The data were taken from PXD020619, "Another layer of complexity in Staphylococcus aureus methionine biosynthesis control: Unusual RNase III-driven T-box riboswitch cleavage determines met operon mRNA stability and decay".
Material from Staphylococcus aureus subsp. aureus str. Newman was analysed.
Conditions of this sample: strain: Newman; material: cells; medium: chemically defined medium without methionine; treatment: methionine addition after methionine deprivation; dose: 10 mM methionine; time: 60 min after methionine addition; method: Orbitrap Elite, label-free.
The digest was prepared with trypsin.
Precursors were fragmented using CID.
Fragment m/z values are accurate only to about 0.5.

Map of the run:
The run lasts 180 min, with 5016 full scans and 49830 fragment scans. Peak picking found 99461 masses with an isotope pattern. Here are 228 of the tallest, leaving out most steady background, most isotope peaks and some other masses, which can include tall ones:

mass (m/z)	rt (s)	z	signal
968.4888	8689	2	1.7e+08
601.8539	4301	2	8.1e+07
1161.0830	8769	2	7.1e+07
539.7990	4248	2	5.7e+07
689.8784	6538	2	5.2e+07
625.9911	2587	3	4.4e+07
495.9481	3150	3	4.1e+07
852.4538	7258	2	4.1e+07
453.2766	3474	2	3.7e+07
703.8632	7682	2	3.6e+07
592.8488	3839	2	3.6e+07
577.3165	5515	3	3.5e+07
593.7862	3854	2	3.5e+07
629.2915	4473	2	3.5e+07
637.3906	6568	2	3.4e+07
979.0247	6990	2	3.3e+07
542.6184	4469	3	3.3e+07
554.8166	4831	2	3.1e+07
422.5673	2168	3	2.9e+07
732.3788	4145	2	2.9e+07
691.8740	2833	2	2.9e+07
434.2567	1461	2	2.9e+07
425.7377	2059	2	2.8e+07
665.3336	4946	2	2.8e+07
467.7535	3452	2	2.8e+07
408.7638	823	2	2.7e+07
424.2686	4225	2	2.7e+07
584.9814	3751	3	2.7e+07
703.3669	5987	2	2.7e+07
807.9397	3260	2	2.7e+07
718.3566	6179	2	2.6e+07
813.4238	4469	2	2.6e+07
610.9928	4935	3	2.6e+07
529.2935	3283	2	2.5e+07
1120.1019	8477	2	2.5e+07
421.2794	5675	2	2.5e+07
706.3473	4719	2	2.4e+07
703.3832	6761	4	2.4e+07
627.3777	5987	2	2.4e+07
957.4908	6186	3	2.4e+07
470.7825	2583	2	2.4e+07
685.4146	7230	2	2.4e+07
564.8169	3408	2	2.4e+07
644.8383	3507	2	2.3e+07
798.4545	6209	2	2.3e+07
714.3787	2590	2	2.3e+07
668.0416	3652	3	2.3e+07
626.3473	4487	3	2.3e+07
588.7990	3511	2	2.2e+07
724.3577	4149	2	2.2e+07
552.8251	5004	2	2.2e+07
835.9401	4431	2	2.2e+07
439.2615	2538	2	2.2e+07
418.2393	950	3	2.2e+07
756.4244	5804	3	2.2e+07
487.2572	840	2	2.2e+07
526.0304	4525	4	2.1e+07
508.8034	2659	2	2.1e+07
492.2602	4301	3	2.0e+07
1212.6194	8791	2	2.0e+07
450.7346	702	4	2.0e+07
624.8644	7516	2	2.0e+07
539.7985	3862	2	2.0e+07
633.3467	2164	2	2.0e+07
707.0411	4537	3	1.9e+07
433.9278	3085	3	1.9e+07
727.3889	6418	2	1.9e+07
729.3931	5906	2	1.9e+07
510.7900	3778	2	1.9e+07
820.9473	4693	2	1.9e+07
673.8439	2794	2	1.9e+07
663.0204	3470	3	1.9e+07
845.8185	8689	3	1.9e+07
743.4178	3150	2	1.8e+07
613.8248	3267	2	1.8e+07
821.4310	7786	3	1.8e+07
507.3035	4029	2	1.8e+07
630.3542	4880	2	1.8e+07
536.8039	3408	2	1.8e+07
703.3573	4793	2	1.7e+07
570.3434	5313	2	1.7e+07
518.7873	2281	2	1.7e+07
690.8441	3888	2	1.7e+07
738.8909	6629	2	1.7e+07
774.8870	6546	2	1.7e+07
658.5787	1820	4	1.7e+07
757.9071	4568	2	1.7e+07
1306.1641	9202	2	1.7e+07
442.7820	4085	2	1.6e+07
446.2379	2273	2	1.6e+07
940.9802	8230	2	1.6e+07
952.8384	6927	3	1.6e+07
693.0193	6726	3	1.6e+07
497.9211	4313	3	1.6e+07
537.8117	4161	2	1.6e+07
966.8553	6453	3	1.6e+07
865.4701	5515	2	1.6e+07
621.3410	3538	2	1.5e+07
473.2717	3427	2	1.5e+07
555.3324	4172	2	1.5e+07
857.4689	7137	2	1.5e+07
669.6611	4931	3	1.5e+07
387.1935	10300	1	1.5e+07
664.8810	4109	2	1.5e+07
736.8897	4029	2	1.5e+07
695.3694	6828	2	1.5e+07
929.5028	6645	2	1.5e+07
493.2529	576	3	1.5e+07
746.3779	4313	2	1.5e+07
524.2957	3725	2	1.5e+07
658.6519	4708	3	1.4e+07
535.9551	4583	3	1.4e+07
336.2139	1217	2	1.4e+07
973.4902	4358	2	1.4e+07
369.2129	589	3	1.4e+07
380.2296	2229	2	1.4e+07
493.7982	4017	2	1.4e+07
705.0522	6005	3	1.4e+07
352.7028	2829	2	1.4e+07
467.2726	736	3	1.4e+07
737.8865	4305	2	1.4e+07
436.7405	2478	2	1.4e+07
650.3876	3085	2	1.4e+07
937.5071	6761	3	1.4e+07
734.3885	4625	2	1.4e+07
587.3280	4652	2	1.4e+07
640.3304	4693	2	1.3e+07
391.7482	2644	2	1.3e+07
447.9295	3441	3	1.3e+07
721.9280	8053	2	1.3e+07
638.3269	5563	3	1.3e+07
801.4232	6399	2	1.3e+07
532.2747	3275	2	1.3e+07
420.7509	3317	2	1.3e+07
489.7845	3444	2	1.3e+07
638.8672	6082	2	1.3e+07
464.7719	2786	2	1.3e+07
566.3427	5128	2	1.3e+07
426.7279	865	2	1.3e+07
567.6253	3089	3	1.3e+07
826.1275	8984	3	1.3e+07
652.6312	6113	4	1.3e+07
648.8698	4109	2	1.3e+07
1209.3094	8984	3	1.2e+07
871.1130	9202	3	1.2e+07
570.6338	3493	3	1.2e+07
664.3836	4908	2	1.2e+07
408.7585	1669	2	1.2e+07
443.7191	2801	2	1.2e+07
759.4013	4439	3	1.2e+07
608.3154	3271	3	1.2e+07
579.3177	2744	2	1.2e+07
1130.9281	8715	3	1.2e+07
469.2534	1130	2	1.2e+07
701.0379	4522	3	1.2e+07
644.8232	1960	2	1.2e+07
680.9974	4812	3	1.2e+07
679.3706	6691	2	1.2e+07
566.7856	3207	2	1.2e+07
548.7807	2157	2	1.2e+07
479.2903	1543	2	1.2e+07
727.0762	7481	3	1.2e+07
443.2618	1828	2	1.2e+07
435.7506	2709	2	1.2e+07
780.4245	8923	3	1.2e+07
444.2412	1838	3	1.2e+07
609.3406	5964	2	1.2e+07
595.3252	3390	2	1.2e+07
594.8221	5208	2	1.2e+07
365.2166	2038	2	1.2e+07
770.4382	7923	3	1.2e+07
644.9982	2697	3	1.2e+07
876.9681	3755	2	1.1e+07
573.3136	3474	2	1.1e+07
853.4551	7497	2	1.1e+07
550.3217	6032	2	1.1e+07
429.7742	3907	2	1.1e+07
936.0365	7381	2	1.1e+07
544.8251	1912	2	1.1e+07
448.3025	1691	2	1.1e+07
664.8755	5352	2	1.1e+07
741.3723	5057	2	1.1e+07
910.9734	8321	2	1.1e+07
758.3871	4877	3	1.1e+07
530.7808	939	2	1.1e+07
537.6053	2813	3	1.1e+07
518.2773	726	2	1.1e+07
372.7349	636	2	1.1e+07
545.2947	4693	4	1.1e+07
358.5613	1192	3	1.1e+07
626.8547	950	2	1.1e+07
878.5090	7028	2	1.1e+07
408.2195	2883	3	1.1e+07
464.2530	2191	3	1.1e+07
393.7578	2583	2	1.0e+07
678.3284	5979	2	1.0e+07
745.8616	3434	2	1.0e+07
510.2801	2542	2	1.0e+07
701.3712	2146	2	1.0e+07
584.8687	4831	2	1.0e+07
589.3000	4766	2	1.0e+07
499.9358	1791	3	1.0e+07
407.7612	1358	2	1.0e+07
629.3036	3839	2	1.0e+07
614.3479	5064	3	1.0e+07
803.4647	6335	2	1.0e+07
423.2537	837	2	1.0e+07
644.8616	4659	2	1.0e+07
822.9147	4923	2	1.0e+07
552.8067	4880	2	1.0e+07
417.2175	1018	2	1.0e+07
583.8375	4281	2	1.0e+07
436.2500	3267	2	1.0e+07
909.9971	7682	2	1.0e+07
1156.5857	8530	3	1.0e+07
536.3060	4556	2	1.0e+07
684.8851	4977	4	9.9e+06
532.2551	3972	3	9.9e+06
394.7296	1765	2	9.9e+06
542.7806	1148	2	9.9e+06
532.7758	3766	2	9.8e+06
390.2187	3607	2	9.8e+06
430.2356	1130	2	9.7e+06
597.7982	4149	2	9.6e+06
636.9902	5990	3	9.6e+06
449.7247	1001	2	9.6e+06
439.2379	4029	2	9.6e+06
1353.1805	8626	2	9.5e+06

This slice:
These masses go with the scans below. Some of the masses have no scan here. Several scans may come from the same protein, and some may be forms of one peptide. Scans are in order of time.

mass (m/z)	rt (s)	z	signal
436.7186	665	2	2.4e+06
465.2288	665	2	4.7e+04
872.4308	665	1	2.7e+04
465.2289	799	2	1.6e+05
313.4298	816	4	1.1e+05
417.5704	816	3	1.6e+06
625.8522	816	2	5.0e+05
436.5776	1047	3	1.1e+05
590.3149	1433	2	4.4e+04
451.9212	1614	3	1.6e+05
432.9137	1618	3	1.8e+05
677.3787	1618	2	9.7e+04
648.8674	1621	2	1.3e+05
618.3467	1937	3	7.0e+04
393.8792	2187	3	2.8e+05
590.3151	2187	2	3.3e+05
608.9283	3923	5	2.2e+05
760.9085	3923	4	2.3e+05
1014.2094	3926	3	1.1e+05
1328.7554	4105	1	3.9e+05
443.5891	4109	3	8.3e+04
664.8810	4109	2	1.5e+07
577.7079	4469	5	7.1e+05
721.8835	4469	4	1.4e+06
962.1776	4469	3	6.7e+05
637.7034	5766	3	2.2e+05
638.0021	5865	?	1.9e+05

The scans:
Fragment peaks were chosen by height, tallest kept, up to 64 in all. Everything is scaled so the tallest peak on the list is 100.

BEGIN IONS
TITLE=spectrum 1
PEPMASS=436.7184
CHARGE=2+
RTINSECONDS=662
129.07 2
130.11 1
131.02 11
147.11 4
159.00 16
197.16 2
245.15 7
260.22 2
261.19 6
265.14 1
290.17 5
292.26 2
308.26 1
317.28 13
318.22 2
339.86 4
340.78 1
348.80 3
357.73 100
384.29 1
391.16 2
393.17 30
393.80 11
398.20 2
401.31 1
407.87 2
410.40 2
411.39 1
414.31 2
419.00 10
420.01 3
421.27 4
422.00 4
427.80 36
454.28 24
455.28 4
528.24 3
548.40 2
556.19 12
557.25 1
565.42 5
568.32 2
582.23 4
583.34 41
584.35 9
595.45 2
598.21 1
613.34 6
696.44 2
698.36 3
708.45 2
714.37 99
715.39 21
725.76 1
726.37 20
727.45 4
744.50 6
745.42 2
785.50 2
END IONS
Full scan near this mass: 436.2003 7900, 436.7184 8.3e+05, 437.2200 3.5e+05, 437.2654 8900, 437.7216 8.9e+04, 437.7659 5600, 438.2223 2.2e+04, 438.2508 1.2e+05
Fragment assignments: 147.11 -> y1 +K | 260.22 -> y2 +L | 317.28 -> y3 +G | 454.28 -> y4 +H | 583.34 -> y5 +E | 714.37 -> y6 +M | 357.73 -> y6^2 | 785.50 -> y7 +A | 393.17 -> y7^2 | 159.00 -> b2 +SA | 290.17 -> b3 +M | 556.19 -> b5 +EH | 613.34 -> b6 +G | 726.37 -> b7 +L | 129.07 -> y1-H2O | 565.42 -> y5-H2O | 696.44 -> y6-H2O | 708.45 -> b7-H2O | 131.02 -> a2 | 391.16 -> a4 | 528.24 -> a5 | 698.36 -> a7 | 427.80 -> precursor-H2O^2 | 455.28 -> y4 isotope | 557.25 -> b5 isotope | 584.35 -> y5 isotope | 715.39 -> y6 isotope | 727.45 -> b7 isotope
Peptide call: SAMEHGLK (99%)
Source protein: Small ribosomal subunit protein uS11 (rpsK, A6QJ67)

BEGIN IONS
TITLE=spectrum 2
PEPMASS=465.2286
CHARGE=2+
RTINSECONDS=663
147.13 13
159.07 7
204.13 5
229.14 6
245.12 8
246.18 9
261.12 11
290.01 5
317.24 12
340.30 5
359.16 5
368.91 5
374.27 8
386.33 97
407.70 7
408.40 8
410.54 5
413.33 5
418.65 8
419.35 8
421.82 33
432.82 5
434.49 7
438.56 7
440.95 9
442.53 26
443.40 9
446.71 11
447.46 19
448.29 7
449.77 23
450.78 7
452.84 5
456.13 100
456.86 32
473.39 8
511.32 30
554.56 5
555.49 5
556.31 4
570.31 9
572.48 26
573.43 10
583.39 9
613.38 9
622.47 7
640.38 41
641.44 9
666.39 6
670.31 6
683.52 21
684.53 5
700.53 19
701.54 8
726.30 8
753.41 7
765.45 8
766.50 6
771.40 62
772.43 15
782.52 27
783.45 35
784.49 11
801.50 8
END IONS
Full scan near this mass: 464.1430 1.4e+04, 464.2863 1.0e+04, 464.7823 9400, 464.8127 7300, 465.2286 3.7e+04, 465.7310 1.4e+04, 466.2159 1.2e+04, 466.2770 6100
Against scan 1, this peptide measures about 57.02 Da heavier. Recurring here: scan 1's b2, b3, y1 and y3. Shifted by that mass: that scan's b5 to 613.38, b6 to 670.31, b7 to 783.45, y4 to 511.32, y5 to 640.38.
Fragment assignments: 147.13 -> y1 +K | 317.24 -> y3 +GL | 511.32 -> y4 +H(cam) | 640.38 -> y5 +E | 771.40 -> y6 +M | 386.33 -> y6^2 | 421.82 -> y7^2 +A | 159.07 -> b2 +SA | 290.01 -> b3 +M | 613.38 -> b5 +EH(cam) | 670.31 -> b6 +G | 783.45 -> b7 +L | 753.41 -> y6-H2O | 765.45 -> b7-H2O | 456.13 -> precursor-H2O^2 | 641.44 -> y5 isotope | 772.43 -> y6 isotope | 784.49 -> b7 isotope
Peptide call: SAMEH(cam)GLK (65%)
Source protein: Small ribosomal subunit protein uS11 (rpsK, A6QJ67), if the peptide is right

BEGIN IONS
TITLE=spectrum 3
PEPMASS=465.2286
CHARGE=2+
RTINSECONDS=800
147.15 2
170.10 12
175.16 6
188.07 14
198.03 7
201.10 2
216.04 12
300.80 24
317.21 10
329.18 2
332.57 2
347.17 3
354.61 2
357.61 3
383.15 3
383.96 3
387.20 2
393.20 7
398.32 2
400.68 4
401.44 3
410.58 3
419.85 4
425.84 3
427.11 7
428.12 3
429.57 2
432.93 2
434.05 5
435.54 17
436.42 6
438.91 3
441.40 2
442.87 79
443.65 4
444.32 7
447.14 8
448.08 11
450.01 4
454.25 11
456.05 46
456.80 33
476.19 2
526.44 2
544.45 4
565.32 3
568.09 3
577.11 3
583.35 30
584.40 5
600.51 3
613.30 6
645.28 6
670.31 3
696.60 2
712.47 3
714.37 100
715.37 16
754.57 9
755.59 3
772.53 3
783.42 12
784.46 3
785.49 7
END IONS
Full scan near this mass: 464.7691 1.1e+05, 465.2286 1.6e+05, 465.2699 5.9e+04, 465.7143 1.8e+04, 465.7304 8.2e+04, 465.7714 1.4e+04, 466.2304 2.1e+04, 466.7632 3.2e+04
Relative to scan 1, the neutral mass is about 57.02 Da heavier. Recurring here: that scan's y1, y3, y4, y5, y6 and y7. Shifted by that mass: scan 1's b2 to 216.04, b3 to 347.17, b5 to 613.30, b6 to 670.31, b7 to 783.42.
Fragment assignments: 147.15 -> y1 +K | 317.21 -> y3 +GL | 454.25 -> y4 +H | 583.35 -> y5 +E | 714.37 -> y6 +M | 785.49 -> y7 +A | 216.04 -> b2 +(cam)-SA | 347.17 -> b3 +M | 476.19 -> b4 +E | 613.30 -> b5 +H | 670.31 -> b6 +G | 783.42 -> b7 +L | 565.32 -> y5-H2O | 198.03 -> b2-H2O | 329.18 -> b3-H2O | 188.07 -> a2 | 456.05 -> precursor-H2O^2 | 584.40 -> y5 isotope | 715.37 -> y6 isotope | 784.46 -> b7 isotope
Peptide call: (cam)-SAMEHGLK (75%)
Source protein: Small ribosomal subunit protein uS11 (rpsK, A6QJ67), if the peptide is right

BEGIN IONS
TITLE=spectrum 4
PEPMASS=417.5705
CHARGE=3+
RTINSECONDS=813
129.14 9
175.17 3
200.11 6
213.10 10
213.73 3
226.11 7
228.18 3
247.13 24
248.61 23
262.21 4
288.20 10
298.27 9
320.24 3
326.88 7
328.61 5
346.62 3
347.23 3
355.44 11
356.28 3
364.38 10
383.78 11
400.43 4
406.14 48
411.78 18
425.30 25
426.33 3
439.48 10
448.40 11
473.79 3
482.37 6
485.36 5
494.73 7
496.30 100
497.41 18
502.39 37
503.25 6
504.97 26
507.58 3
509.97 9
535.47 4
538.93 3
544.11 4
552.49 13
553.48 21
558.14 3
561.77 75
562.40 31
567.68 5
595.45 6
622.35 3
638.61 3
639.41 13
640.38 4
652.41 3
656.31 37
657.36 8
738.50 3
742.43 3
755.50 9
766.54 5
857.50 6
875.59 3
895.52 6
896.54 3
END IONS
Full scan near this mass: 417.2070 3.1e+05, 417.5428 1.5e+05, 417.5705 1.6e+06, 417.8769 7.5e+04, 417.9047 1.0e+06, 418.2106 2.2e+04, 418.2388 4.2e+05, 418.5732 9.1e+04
Fragment assignments: 175.17 -> y1 +R | 288.20 -> y2 +I | 425.30 -> y3 +H | 213.10 -> y3^2 | 496.30 -> y4 +A | 248.61 -> y4^2 | 595.45 -> y5 +V | 298.27 -> y5^2 | 652.41 -> y6 +G | 326.88 -> y6^2 | 766.54 -> y7 +N | 383.78 -> y7^2 | 895.52 -> y8 +E | 448.40 -> y8^2 | 504.97 -> y9^2 +I | 561.77 -> y10^2 +N | 485.36 -> b4 | 656.31 -> b6 +NG | 755.50 -> b7 +V | 482.37 -> b9^2 +AH | 538.93 -> b10^2 +I | 439.48 -> y8-H2O^2 | 226.11 -> b2-NH3 | 411.78 -> precursor-H2O^3 | 426.33 -> y3 isotope | 497.41 -> y4 isotope | 657.36 -> b6 isotope | 896.54 -> y8 isotope
Peptide call: KNIENGVAHIR (99%)
Source protein: Small ribosomal subunit protein uS11 (rpsK, A6QJ67)

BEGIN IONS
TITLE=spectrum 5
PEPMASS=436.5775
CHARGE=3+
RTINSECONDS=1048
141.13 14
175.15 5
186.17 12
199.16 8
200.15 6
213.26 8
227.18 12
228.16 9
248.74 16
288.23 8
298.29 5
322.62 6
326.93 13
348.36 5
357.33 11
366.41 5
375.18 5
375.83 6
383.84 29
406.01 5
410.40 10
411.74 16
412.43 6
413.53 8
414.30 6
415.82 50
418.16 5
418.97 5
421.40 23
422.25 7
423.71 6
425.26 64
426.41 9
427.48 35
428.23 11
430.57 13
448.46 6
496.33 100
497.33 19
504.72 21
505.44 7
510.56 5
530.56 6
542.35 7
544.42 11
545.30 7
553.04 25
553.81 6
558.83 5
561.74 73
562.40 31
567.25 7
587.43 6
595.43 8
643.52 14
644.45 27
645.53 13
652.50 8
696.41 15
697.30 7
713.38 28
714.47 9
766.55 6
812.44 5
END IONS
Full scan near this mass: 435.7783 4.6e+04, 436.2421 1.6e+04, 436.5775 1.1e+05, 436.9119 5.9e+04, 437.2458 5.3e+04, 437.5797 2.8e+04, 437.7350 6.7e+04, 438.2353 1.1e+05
Compared with scan 4, this peptide measures about 57.02 Da heavier. Shared peaks include scan 4's y5^2, y6, y6^2, y7, y7^2, y8^2, y9^2 and y10^2. Moved by the same mass: that scan's b4 to 542.35, b6 to 713.38, b7 to 812.44.
Fragment assignments: 175.15 -> y1 +R | 288.23 -> y2 +I | 425.26 -> y3 +H | 496.33 -> y4 +A | 248.74 -> y4^2 | 595.43 -> y5 +V | 298.29 -> y5^2 | 652.50 -> y6 +G | 326.93 -> y6^2 | 766.55 -> y7 +N | 383.84 -> y7^2 | 448.46 -> y8^2 +E | 504.72 -> y9^2 +I | 561.74 -> y10^2 +N | 186.17 -> b1 +(cam)-K | 542.35 -> b4 +NIE | 713.38 -> b6 +NG | 357.33 -> b6^2 | 812.44 -> b7 +V | 553.04 -> y10-H2O^2 | 426.41 -> y3 isotope | 497.33 -> y4 isotope | 714.47 -> b6 isotope
Peptide call: (cam)-KNIENGVAHIR (65%); else K(cam)NIENGVAHIR (25%)
The peaks do not settle the modification site.
Source protein: Small ribosomal subunit protein uS11 (rpsK, A6QJ67)

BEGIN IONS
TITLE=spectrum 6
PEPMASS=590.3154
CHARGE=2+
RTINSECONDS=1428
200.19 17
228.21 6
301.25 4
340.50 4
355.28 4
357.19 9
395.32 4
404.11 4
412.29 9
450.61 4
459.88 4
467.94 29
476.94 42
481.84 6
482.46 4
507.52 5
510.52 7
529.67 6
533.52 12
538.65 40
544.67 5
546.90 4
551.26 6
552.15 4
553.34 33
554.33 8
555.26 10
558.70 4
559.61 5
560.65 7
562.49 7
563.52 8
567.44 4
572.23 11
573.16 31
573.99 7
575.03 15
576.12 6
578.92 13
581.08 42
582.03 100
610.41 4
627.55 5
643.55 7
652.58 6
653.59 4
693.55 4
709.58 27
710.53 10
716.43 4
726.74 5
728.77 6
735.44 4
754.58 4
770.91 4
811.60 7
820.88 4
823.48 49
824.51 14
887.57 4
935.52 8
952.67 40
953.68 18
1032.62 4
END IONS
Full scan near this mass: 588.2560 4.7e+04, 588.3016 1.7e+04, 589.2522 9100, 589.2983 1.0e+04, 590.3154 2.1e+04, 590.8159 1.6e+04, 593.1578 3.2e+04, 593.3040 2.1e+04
Fragment assignments: 553.34 -> y4 | 709.58 -> y6 +GV | 355.28 -> y6^2 | 823.48 -> y7 +N | 412.29 -> y7^2 | 952.67 -> y8 +E | 476.94 -> y8^2 | 533.52 -> y9^2 +I | 228.21 -> b2 +NI | 357.19 -> b3 +E | 935.52 -> y8-NH3 | 467.94 -> y8-H2O^2 | 200.19 -> a2 | 581.08 -> precursor-H2O^2 | 554.33 -> y4 isotope | 710.53 -> y6 isotope | 824.51 -> y7 isotope | 953.68 -> y8 isotope
Peptide call: NIENGVAH(cam)IR (70%)
Source protein: Small ribosomal subunit protein uS11 (rpsK, A6QJ67), if the peptide is right

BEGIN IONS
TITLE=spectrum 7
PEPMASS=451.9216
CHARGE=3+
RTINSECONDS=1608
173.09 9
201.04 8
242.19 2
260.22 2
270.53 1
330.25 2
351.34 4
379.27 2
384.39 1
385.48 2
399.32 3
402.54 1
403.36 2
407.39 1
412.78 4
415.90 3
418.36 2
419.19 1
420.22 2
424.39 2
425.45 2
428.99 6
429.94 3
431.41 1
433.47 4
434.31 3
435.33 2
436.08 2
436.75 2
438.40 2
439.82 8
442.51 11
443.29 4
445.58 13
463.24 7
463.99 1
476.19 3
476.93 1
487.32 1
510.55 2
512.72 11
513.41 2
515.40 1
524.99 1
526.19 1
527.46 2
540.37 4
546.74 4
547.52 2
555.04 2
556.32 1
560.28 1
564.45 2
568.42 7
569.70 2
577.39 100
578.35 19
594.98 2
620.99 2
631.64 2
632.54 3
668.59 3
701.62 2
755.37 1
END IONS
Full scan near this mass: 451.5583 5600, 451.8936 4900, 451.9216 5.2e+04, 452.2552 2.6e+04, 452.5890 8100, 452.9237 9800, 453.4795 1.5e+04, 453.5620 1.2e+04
Fragment assignments: 540.37 -> y6 | 463.24 -> y9^2 +TVK(cam) | 512.72 -> y10^2 +V | 577.39 -> y11^2 +E | 201.04 -> b2 +TV | 330.25 -> b3 +E | 173.09 -> a2
Peptide call: TVEVTVK(cam)GPGPGR (60%)
Source protein: Small ribosomal subunit protein uS11 (rpsK, A6QJ67), if the peptide is right

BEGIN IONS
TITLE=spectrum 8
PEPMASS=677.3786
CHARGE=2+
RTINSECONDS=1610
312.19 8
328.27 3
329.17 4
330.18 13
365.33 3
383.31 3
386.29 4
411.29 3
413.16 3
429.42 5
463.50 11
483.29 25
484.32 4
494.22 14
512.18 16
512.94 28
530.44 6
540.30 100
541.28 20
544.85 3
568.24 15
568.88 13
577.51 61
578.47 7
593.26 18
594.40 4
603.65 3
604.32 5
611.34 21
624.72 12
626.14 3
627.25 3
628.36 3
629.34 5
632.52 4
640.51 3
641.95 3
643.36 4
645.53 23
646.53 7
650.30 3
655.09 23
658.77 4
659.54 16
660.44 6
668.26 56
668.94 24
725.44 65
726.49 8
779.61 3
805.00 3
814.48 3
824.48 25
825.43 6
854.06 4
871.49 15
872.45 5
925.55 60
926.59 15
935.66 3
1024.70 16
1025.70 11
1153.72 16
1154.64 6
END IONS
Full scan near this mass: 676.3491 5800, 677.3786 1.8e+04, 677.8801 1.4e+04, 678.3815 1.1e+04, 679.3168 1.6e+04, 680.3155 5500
Fragment assignments: 329.17 -> y3 +PGR | 386.29 -> y4 +G | 483.29 -> y5 +P | 540.30 -> y6 +G | 725.44 -> y7 +K(cam) | 824.48 -> y8 +V | 925.55 -> y9 +T | 463.50 -> y9^2 | 1024.70 -> y10 +V | 512.94 -> y10^2 | 1153.72 -> y11 +E | 577.51 -> y11^2 | 330.18 -> b3 +TVE | 530.44 -> b5 +VT | 629.34 -> b6 +V | 814.48 -> b7 +K(cam) | 871.49 -> b8 +G | 411.29 -> b4-H2O | 611.34 -> b6-H2O | 668.26 -> precursor-H2O^2 | 484.32 -> y5 isotope | 541.28 -> y6 isotope | 726.49 -> y7 isotope | 825.43 -> y8 isotope | 872.45 -> b8 isotope | 926.59 -> y9 isotope | 1025.70 -> y10 isotope | 1154.64 -> y11 isotope
Peptide call: TVEVTVK(cam)GPGPGR (90%)
Source protein: Small ribosomal subunit protein uS11 (rpsK, A6QJ67)

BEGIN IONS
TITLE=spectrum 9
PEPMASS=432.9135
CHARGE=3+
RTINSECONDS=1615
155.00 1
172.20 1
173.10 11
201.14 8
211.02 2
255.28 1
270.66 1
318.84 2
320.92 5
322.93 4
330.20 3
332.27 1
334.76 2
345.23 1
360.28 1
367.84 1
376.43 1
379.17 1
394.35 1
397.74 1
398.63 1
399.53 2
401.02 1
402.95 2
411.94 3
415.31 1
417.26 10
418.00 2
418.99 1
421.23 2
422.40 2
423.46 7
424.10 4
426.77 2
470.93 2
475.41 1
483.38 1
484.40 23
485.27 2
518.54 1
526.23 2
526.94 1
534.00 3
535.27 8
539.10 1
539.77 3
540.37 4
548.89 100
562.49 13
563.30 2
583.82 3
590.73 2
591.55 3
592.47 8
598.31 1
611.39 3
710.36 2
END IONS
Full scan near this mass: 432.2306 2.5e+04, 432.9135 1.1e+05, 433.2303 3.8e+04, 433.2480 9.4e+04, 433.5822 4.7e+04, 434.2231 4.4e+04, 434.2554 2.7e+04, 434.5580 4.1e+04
Against scan 8, the neutral mass is about 57.02 Da lighter. Recurring here: that scan's b3 and y6. Moved by the same mass, divided by the ion's charge: scan 8's y10^2 to 484.40, y11^2 to 548.89.
Fragment assignments: 540.37 -> y6 | 484.40 -> y10^2 | 548.89 -> y11^2 +E | 201.14 -> b2 +TV | 330.20 -> b3 +E | 611.39 -> b6-H2O | 173.10 -> a2
Peptide call: TVEVTVKGPGPGR (99%)
Source protein: Small ribosomal subunit protein uS11 (rpsK, A6QJ67)

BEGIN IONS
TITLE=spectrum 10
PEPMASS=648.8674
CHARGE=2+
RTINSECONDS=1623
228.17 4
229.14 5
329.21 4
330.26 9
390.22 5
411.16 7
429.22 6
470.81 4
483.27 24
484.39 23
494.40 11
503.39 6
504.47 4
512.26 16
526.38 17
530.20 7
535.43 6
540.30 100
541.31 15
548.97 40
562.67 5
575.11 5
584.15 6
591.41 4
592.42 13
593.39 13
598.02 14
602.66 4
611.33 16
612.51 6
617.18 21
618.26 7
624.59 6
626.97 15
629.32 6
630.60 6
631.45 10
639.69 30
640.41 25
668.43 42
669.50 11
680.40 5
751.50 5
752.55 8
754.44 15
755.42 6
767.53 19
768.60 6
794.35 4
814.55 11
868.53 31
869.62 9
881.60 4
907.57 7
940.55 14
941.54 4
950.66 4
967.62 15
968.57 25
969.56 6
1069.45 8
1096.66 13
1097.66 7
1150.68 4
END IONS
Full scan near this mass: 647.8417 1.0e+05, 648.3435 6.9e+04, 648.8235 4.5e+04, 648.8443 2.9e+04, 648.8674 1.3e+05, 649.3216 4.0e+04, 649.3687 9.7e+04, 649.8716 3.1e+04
The same neutral mass as scan 9, in a different charge state and at about the same time. Recurring here: that scan's b3, y6 and y11^2.
Fragment assignments: 329.21 -> y3 +PGR | 483.27 -> y5 +PG | 540.30 -> y6 +G | 668.43 -> y7 +K | 767.53 -> y8 +V | 868.53 -> y9 +T | 967.62 -> y10 +V | 1096.66 -> y11 +E | 548.97 -> y11^2 | 330.26 -> b3 +TVE | 429.22 -> b4 +V | 530.20 -> b5 +T | 629.32 -> b6 +V | 814.55 -> b8 +KG | 968.57 -> b10 +PG | 512.26 -> b5-H2O | 611.33 -> b6-H2O | 940.55 -> a10 | 541.31 -> y6 isotope | 612.51 -> b6-H2O isotope | 669.50 -> y7 isotope | 768.60 -> y8 isotope | 869.62 -> y9 isotope | 969.56 -> b10 isotope | 1097.66 -> y11 isotope
Peptide call: TVEVTVKGPGPGR (99%)
Source protein: Small ribosomal subunit protein uS11 (rpsK, A6QJ67)

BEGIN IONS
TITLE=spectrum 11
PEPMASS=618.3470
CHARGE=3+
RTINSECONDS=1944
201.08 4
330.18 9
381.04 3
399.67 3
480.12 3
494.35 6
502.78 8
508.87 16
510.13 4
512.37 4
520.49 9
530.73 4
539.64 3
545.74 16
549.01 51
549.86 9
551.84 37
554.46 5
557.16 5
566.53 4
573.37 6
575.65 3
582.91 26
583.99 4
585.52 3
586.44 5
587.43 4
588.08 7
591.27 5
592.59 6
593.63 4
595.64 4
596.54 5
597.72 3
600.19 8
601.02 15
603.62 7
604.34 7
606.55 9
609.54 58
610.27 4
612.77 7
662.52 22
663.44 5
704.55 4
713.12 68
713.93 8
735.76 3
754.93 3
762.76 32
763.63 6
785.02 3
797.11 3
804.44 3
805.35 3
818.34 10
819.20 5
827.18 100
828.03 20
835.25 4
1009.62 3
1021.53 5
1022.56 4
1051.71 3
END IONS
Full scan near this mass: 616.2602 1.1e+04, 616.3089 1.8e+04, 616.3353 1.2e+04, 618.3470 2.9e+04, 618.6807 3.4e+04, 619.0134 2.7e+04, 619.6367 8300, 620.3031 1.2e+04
Relative to scan 8, the neutral mass is about 499.28 Da heavier. Recurring here: that scan's b3. Shifted by that mass, divided by the ion's charge: scan 8's y9^2 to 713.12 (y14^2 here), y10^2 to 762.76 (y15^2 here), y11^2 to 827.18 (y16^2 here).
Fragment assignments: 520.49 -> y10^2 | 549.01 -> y11^2 +G | 662.52 -> y13^2 +VK | 713.12 -> y14^2 +T | 762.76 -> y15^2 +V | 508.87 -> y15^3 | 827.18 -> y16^2 +E | 551.84 -> y16^3 | 201.08 -> b2 +TV | 330.18 -> b3 +E | 502.78 -> y15-H2O^3 | 545.74 -> y16-H2O^3 | 818.34 -> y16-H2O^2 or y16-NH3^2
Peptide call: TVEVTVKGPGPGRESAIR (99%)
Source protein: Small ribosomal subunit protein uS11 (rpsK, A6QJ67)

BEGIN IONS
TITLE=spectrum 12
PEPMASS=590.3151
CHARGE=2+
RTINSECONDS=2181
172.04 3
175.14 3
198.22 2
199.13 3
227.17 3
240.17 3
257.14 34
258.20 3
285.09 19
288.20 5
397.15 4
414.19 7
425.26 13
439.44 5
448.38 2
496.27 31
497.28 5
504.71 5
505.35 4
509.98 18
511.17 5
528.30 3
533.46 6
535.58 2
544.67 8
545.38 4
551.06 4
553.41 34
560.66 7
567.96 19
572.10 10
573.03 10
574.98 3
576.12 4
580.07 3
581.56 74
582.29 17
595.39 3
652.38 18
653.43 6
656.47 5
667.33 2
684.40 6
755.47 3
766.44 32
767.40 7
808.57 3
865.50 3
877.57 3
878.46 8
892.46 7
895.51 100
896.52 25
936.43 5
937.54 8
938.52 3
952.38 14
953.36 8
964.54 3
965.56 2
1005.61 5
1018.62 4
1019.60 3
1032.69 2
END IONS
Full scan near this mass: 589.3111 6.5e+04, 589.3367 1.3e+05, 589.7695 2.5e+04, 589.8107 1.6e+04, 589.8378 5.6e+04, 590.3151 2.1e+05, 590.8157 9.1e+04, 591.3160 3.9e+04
Compared with scan 4, this peptide measures about 71.07 Da lighter. The peaks in common include scan 4's y1, y2, y3, y4, y5, y6, y7 and y8. Shifted by that mass: that scan's b4 to 414.19 (b3 here), b7 to 684.40 (b6 here).
Fragment assignments: 175.14 -> y1 +R | 288.20 -> y2 +I | 425.26 -> y3 +H | 496.27 -> y4 +A | 595.39 -> y5 +V | 652.38 -> y6 +G | 766.44 -> y7 +N | 895.51 -> y8 +E | 172.04 -> b1 +(cam)-N | 285.09 -> b2 +I | 414.19 -> b3 +E | 528.30 -> b4 +N | 684.40 -> b6 +GV | 755.47 -> b7 +A | 892.46 -> b8 +H | 1005.61 -> b9 +I | 878.46 -> y8-NH3 | 397.15 -> b3-NH3 | 667.33 -> b6-NH3 | 257.14 -> a2 | 581.56 -> precursor-H2O^2 | 582.29 -> precursor-NH3^2 | 497.28 -> y4 isotope | 653.43 -> y6 isotope | 767.40 -> y7 isotope | 896.52 -> y8 isotope
Peptide call: (cam)-NIENGVAHIR (75%)
Source protein: Small ribosomal subunit protein uS11 (rpsK, A6QJ67), if the peptide is right

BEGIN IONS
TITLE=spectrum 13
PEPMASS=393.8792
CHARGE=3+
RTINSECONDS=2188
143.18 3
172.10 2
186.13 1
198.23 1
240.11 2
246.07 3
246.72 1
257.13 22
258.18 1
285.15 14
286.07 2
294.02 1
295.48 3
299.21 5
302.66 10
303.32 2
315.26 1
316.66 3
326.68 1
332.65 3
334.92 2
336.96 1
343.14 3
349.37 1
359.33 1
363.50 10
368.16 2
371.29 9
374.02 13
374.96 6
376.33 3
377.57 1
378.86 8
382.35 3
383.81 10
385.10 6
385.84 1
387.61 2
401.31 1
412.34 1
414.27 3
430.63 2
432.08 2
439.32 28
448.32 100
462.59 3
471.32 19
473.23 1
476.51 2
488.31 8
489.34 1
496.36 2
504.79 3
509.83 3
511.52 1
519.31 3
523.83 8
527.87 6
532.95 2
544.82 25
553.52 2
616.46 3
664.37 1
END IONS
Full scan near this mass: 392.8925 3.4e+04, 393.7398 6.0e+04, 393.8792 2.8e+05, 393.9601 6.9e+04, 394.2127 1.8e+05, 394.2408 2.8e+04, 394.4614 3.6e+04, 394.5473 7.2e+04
Against scan 4, the neutral mass is about 71.07 Da lighter. Shared peaks include that scan's y4, y7^2, y8^2 and y9^2. Moved by the same mass: that scan's b4 to 414.27 (b3 here).
Fragment assignments: 496.36 -> y4 | 383.81 -> y7^2 +NGV | 448.32 -> y8^2 +E | 504.79 -> y9^2 +I | 285.15 -> b2 +(cam)-NI | 414.27 -> b3 +E | 439.32 -> y8-H2O^2 | 257.13 -> a2
Peptide call: (cam)-NIENGVAHIR (85%)
Source protein: Small ribosomal subunit protein uS11 (rpsK, A6QJ67)

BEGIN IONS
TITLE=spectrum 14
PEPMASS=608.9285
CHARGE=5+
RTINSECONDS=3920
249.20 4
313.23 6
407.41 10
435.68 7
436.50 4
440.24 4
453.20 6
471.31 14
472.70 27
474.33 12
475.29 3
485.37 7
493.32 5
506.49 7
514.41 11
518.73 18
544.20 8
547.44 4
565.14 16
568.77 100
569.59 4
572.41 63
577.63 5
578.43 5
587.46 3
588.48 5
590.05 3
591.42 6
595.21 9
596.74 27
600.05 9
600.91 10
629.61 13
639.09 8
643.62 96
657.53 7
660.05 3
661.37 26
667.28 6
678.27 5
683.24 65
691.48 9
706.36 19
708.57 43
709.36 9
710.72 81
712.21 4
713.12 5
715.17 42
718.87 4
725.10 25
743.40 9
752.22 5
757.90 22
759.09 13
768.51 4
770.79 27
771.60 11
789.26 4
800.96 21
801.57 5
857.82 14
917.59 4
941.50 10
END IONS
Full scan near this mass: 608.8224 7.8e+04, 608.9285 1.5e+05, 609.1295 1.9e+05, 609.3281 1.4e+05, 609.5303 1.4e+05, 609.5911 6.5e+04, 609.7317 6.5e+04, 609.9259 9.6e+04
Fragment assignments: 407.41 -> y6^2 | 708.57 -> y12^2 | 757.90 -> y20^3 | 800.96 -> y21^3 +E | 313.23 -> b3 +ALQ | 471.31 -> b5 +SA | 453.20 -> b5-H2O
Peptide call: ALQSAGLEVTAIRDVTPVPHN(deam)GC(cam)RPPKR (95%)
Source protein: Small ribosomal subunit protein uS11 (rpsK, A6QJ67)

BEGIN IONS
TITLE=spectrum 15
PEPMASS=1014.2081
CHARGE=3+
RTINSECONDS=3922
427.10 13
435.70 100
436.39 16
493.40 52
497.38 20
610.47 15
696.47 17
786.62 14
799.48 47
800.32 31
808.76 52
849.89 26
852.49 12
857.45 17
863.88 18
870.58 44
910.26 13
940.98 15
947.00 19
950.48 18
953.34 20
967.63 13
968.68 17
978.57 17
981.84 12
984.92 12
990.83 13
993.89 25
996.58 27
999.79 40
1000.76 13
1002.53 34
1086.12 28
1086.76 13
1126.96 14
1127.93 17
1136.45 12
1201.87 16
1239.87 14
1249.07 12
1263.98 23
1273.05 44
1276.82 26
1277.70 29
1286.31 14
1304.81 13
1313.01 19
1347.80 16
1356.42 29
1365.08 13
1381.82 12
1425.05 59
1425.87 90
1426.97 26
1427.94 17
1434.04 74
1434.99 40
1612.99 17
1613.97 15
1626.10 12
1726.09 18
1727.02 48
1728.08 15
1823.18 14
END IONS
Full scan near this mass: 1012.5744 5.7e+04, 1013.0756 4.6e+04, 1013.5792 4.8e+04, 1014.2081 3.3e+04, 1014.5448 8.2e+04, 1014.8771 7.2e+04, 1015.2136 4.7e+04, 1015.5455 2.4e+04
Fragment assignments: 497.38 -> y4 | 870.58 -> y7 +GC(cam)R | 493.40 -> y8^2 +N(deam) | 610.47 -> y10^2 +PH | 808.76 -> y14^2 | 1136.45 -> y20^2 | 1365.08 -> y25^2 | 990.83 -> y27^3 +LQ | 1425.87 -> b14 | 1626.10 -> b16 +VT | 1086.12 -> b21^2 | 1273.05 -> b24^2 +GC(cam)R | 1434.04 -> b27^2 +PPK | 967.63 -> y8-H2O | 799.48 -> y14-H2O^2 | 1276.82 -> y23-H2O^2 | 1263.98 -> b24-H2O^2 | 1425.05 -> b27-H2O^2 | 435.70 -> y7^2 or b9^2 | 852.49 -> b9-NH3 or y7-H2O | 1426.97 -> b14 isotope
Peptide call: ALQSAGLEVTAIRDVTPVPHN(deam)GC(cam)RPPKR (85%)
Source protein: Small ribosomal subunit protein uS11 (rpsK, A6QJ67)

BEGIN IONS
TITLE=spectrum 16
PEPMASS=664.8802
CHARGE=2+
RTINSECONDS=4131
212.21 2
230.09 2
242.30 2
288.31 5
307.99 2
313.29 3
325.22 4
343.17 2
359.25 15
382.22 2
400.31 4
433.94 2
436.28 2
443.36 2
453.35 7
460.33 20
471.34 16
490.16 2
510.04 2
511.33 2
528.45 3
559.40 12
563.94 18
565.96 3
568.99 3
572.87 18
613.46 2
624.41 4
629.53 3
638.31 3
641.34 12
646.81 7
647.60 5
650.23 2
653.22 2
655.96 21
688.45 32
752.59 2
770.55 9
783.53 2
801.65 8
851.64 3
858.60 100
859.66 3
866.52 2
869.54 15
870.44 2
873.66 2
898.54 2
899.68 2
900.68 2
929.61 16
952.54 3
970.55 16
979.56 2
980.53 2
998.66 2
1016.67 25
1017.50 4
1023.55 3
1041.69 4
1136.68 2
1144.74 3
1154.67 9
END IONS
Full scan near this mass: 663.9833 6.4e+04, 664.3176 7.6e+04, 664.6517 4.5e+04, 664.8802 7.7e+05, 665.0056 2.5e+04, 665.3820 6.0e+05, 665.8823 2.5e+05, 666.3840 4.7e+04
Fragment assignments: 288.31 -> y2 +IR | 359.25 -> y3 +A | 460.33 -> y4 +T | 559.40 -> y5 +V | 688.45 -> y6 +E | 801.65 -> y7 +L | 858.60 -> y8 +G | 929.61 -> y9 +A | 1016.67 -> y10 +S | 1144.74 -> y11 +Q | 572.87 -> y11^2 | 629.53 -> y12^2 +L | 313.29 -> b3 +ALQ | 400.31 -> b4 +S | 471.34 -> b5 +A | 528.45 -> b6 +G | 641.34 -> b7 +L | 770.55 -> b8 +E | 869.54 -> b9 +V | 970.55 -> b10 +T | 1041.69 -> b11 +A | 1154.67 -> b12 +I | 998.66 -> y10-H2O | 563.94 -> y11-H2O^2 | 453.35 -> b5-H2O | 511.33 -> b6-NH3 | 624.41 -> b7-NH3 | 851.64 -> b9-H2O | 952.54 -> b10-H2O | 1023.55 -> b11-H2O | 1136.68 -> b12-H2O | 655.96 -> precursor-H2O^2 | 859.66 -> y8 isotope | 870.44 -> b9 isotope | 1017.50 -> y10 isotope
Peptide call: ALQSAGLEVTAIR (99%)
Source protein: Small ribosomal subunit protein uS11 (rpsK, A6QJ67)

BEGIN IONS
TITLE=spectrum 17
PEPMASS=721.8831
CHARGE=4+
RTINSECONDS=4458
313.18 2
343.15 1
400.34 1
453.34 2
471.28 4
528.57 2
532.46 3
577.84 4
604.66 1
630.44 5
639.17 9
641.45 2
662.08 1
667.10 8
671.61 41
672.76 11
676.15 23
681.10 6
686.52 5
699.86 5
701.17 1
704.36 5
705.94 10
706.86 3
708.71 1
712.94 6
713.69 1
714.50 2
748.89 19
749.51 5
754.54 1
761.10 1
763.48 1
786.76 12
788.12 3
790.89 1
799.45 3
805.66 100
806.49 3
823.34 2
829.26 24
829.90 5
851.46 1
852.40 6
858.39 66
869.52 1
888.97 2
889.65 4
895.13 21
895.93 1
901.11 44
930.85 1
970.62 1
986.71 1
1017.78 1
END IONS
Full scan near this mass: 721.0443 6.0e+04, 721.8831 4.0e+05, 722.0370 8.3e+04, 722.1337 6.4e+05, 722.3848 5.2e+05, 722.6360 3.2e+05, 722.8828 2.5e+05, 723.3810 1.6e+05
Relative to scan 14, this peptide measures about 156.10 Da lighter. Recurring here: that scan's b3 and b5. Moved by the same mass, divided by the ion's charge: that scan's y12^2 to 630.44 (y11^2 here), y20^3 to 705.94 (y19^3 here), y21^3 to 748.89 (y20^3 here).
Fragment assignments: 532.46 -> y9^2 | 630.44 -> y11^2 +PV | 788.12 -> y14^2 +DVT | 705.94 -> y19^3 | 748.89 -> y20^3 +E | 786.76 -> y21^3 +L | 805.66 -> y22^3 +G | 858.39 -> y24^3 +SA | 901.11 -> y25^3 +Q | 313.18 -> b3 +ALQ | 471.28 -> b5 +SA | 704.36 -> b14-H2O^2 | 639.17 -> y17^3 or y5-H2O | 829.26 -> y7 or y23^3
Peptide call: ALQSAGLEVTAIRDVTPVPHN(deam)GC(cam)RPPK (95%)
Source protein: Small ribosomal subunit protein uS11 (rpsK, A6QJ67)

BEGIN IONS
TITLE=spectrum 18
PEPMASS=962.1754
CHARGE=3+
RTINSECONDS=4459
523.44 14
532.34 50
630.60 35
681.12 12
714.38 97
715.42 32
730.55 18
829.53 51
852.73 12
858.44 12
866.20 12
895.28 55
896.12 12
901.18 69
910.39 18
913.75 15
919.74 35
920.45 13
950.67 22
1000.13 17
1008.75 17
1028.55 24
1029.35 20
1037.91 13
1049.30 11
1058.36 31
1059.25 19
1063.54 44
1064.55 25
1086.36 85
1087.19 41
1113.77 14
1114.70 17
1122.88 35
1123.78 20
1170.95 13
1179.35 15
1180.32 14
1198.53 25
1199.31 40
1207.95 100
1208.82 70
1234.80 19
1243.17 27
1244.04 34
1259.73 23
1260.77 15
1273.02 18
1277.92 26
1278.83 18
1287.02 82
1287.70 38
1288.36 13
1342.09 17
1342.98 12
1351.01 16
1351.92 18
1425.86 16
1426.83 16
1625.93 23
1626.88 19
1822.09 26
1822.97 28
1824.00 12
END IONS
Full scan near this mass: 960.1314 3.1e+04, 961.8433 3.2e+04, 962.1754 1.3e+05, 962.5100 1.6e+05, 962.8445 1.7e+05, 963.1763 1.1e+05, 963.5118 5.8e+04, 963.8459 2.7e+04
Same neutral mass as scan 17, at another charge and at about the same time. The peaks in common include that scan's y9^2, y11^2, y24^3 and y25^3.
Fragment assignments: 714.38 -> y6 | 829.53 -> y7 +N(deam) | 1063.54 -> y9 +PH | 532.34 -> y9^2 | 1259.73 -> y11 +PV | 630.60 -> y11^2 | 681.12 -> y12^2 +T | 730.55 -> y13^2 +V | 866.20 -> y15^2 +RD | 1008.75 -> y18^2 +TAI | 1058.36 -> y19^2 +V | 1122.88 -> y20^2 +E | 1179.35 -> y21^2 +L | 1207.95 -> y22^2 +G | 1243.17 -> y23^2 +A | 1287.02 -> y24^2 +S | 858.44 -> y24^3 | 1351.01 -> y25^2 +Q | 901.18 -> y25^3 | 1425.86 -> b14 | 1625.93 -> b16 +VT | 1822.09 -> b18 +PV | 1028.55 -> b20^2 +PH | 1086.36 -> b21^2 +N(deam) | 1114.70 -> b22^2 +G | 1273.02 -> b24^2 +C(cam)R | 1049.30 -> y19-H2O^2 | 1113.77 -> y20-H2O^2 | 1277.92 -> y24-H2O^2 | 913.75 -> b26^3 or y16-H2O^2 | 715.42 -> y6 isotope | 1064.55 -> y9 isotope | 1260.77 -> y11 isotope | 1426.83 -> b14 isotope | 1626.88 -> b16 isotope | 1822.97 -> b18 isotope
Peptide call: ALQSAGLEVTAIRDVTPVPHN(deam)GC(cam)RPPK (95%)
Source protein: Small ribosomal subunit protein uS11 (rpsK, A6QJ67)

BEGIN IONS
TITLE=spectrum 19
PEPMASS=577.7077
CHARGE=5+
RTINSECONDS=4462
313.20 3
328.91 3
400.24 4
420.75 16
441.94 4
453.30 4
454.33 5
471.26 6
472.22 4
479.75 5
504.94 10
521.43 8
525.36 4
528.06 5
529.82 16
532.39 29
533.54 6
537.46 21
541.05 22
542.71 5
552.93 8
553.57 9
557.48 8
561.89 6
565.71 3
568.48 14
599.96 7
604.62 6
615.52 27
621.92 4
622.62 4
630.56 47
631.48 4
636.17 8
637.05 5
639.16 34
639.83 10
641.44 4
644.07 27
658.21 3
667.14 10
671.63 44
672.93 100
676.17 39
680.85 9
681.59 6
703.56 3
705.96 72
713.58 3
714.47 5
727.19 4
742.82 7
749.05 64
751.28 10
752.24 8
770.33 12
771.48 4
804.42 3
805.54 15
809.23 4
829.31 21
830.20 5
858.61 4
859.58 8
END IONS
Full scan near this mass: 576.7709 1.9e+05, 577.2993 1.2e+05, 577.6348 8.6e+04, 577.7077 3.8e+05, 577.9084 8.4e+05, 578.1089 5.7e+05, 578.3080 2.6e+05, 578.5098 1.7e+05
Same neutral mass as scan 17, in a different charge state and at about the same time. Recurring here: scan 17's b3, b5, y9^2, y11^2, y19^3 and y20^3.
Fragment assignments: 714.47 -> y6 | 829.31 -> y7 +N(deam) | 532.39 -> y9^2 +PH | 630.56 -> y11^2 +PV | 680.85 -> y12^2 +T | 615.52 -> y16^3 | 639.16 -> y17^3 +A | 672.93 -> y18^3 +T | 705.96 -> y19^3 +V | 749.05 -> y20^3 +E | 313.20 -> b3 +ALQ | 400.24 -> b4 +S | 471.26 -> b5 +A | 641.44 -> b7 +GL | 770.33 -> b8 +E | 771.48 -> b8 isotope | 830.20 -> y7 isotope
Peptide call: ALQSAGLEVTAIRDVTPVPHN(deam)GC(cam)RPPK (90%)
Source protein: Small ribosomal subunit protein uS11 (rpsK, A6QJ67)

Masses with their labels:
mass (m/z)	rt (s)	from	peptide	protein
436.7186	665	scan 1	SAMEHGLK	rpsK
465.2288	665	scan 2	SAMEH(cam)GLK (uncertain)	rpsK, if the peptide is right
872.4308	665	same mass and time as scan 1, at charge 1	SAMEHGLK	rpsK
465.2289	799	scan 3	(cam)-SAMEHGLK (uncertain)	rpsK, if the peptide is right
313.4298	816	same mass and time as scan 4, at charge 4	KNIENGVAHIR	rpsK
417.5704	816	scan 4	KNIENGVAHIR	rpsK
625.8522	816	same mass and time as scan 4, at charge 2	KNIENGVAHIR	rpsK
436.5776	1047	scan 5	(cam)-KNIENGVAHIR (site uncertain)	rpsK
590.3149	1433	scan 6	NIENGVAH(cam)IR (uncertain)	rpsK, if the peptide is right
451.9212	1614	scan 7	TVEVTVK(cam)GPGPGR (uncertain)	rpsK, if the peptide is right
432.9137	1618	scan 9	TVEVTVKGPGPGR	rpsK
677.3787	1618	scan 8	TVEVTVK(cam)GPGPGR	rpsK
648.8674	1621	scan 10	TVEVTVKGPGPGR	rpsK
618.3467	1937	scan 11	TVEVTVKGPGPGRESAIR	rpsK
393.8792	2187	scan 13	(cam)-NIENGVAHIR	rpsK
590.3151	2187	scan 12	(cam)-NIENGVAHIR (uncertain)	rpsK, if the peptide is right
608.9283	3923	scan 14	ALQSAGLEVTAIRDVTPVPHN(deam)GC(cam)RPPKR	rpsK
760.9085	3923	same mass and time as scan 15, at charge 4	ALQSAGLEVTAIRDVTPVPHN(deam)GC(cam)RPPKR	rpsK
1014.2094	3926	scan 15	ALQSAGLEVTAIRDVTPVPHN(deam)GC(cam)RPPKR	rpsK
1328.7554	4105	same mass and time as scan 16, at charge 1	ALQSAGLEVTAIR	rpsK
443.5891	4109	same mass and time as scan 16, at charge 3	ALQSAGLEVTAIR	rpsK
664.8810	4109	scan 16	ALQSAGLEVTAIR	rpsK
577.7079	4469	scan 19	ALQSAGLEVTAIRDVTPVPHN(deam)GC(cam)RPPK	rpsK
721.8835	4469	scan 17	ALQSAGLEVTAIRDVTPVPHN(deam)GC(cam)RPPK	rpsK
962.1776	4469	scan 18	ALQSAGLEVTAIRDVTPVPHN(deam)GC(cam)RPPK	rpsK
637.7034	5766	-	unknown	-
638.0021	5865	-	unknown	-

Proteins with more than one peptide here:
- Scans 1, 4, 5, 8, 9, 10, 11, 13, 14, 15, 16, 17, 18 and 19: 8 peptides of Small ribosomal subunit protein uS11 (rpsK, A6QJ67). These scans cover residues 14-24 and 73-126 of its 129 residues. Scans 2, 3, 6, 7 and 12 may belong here too.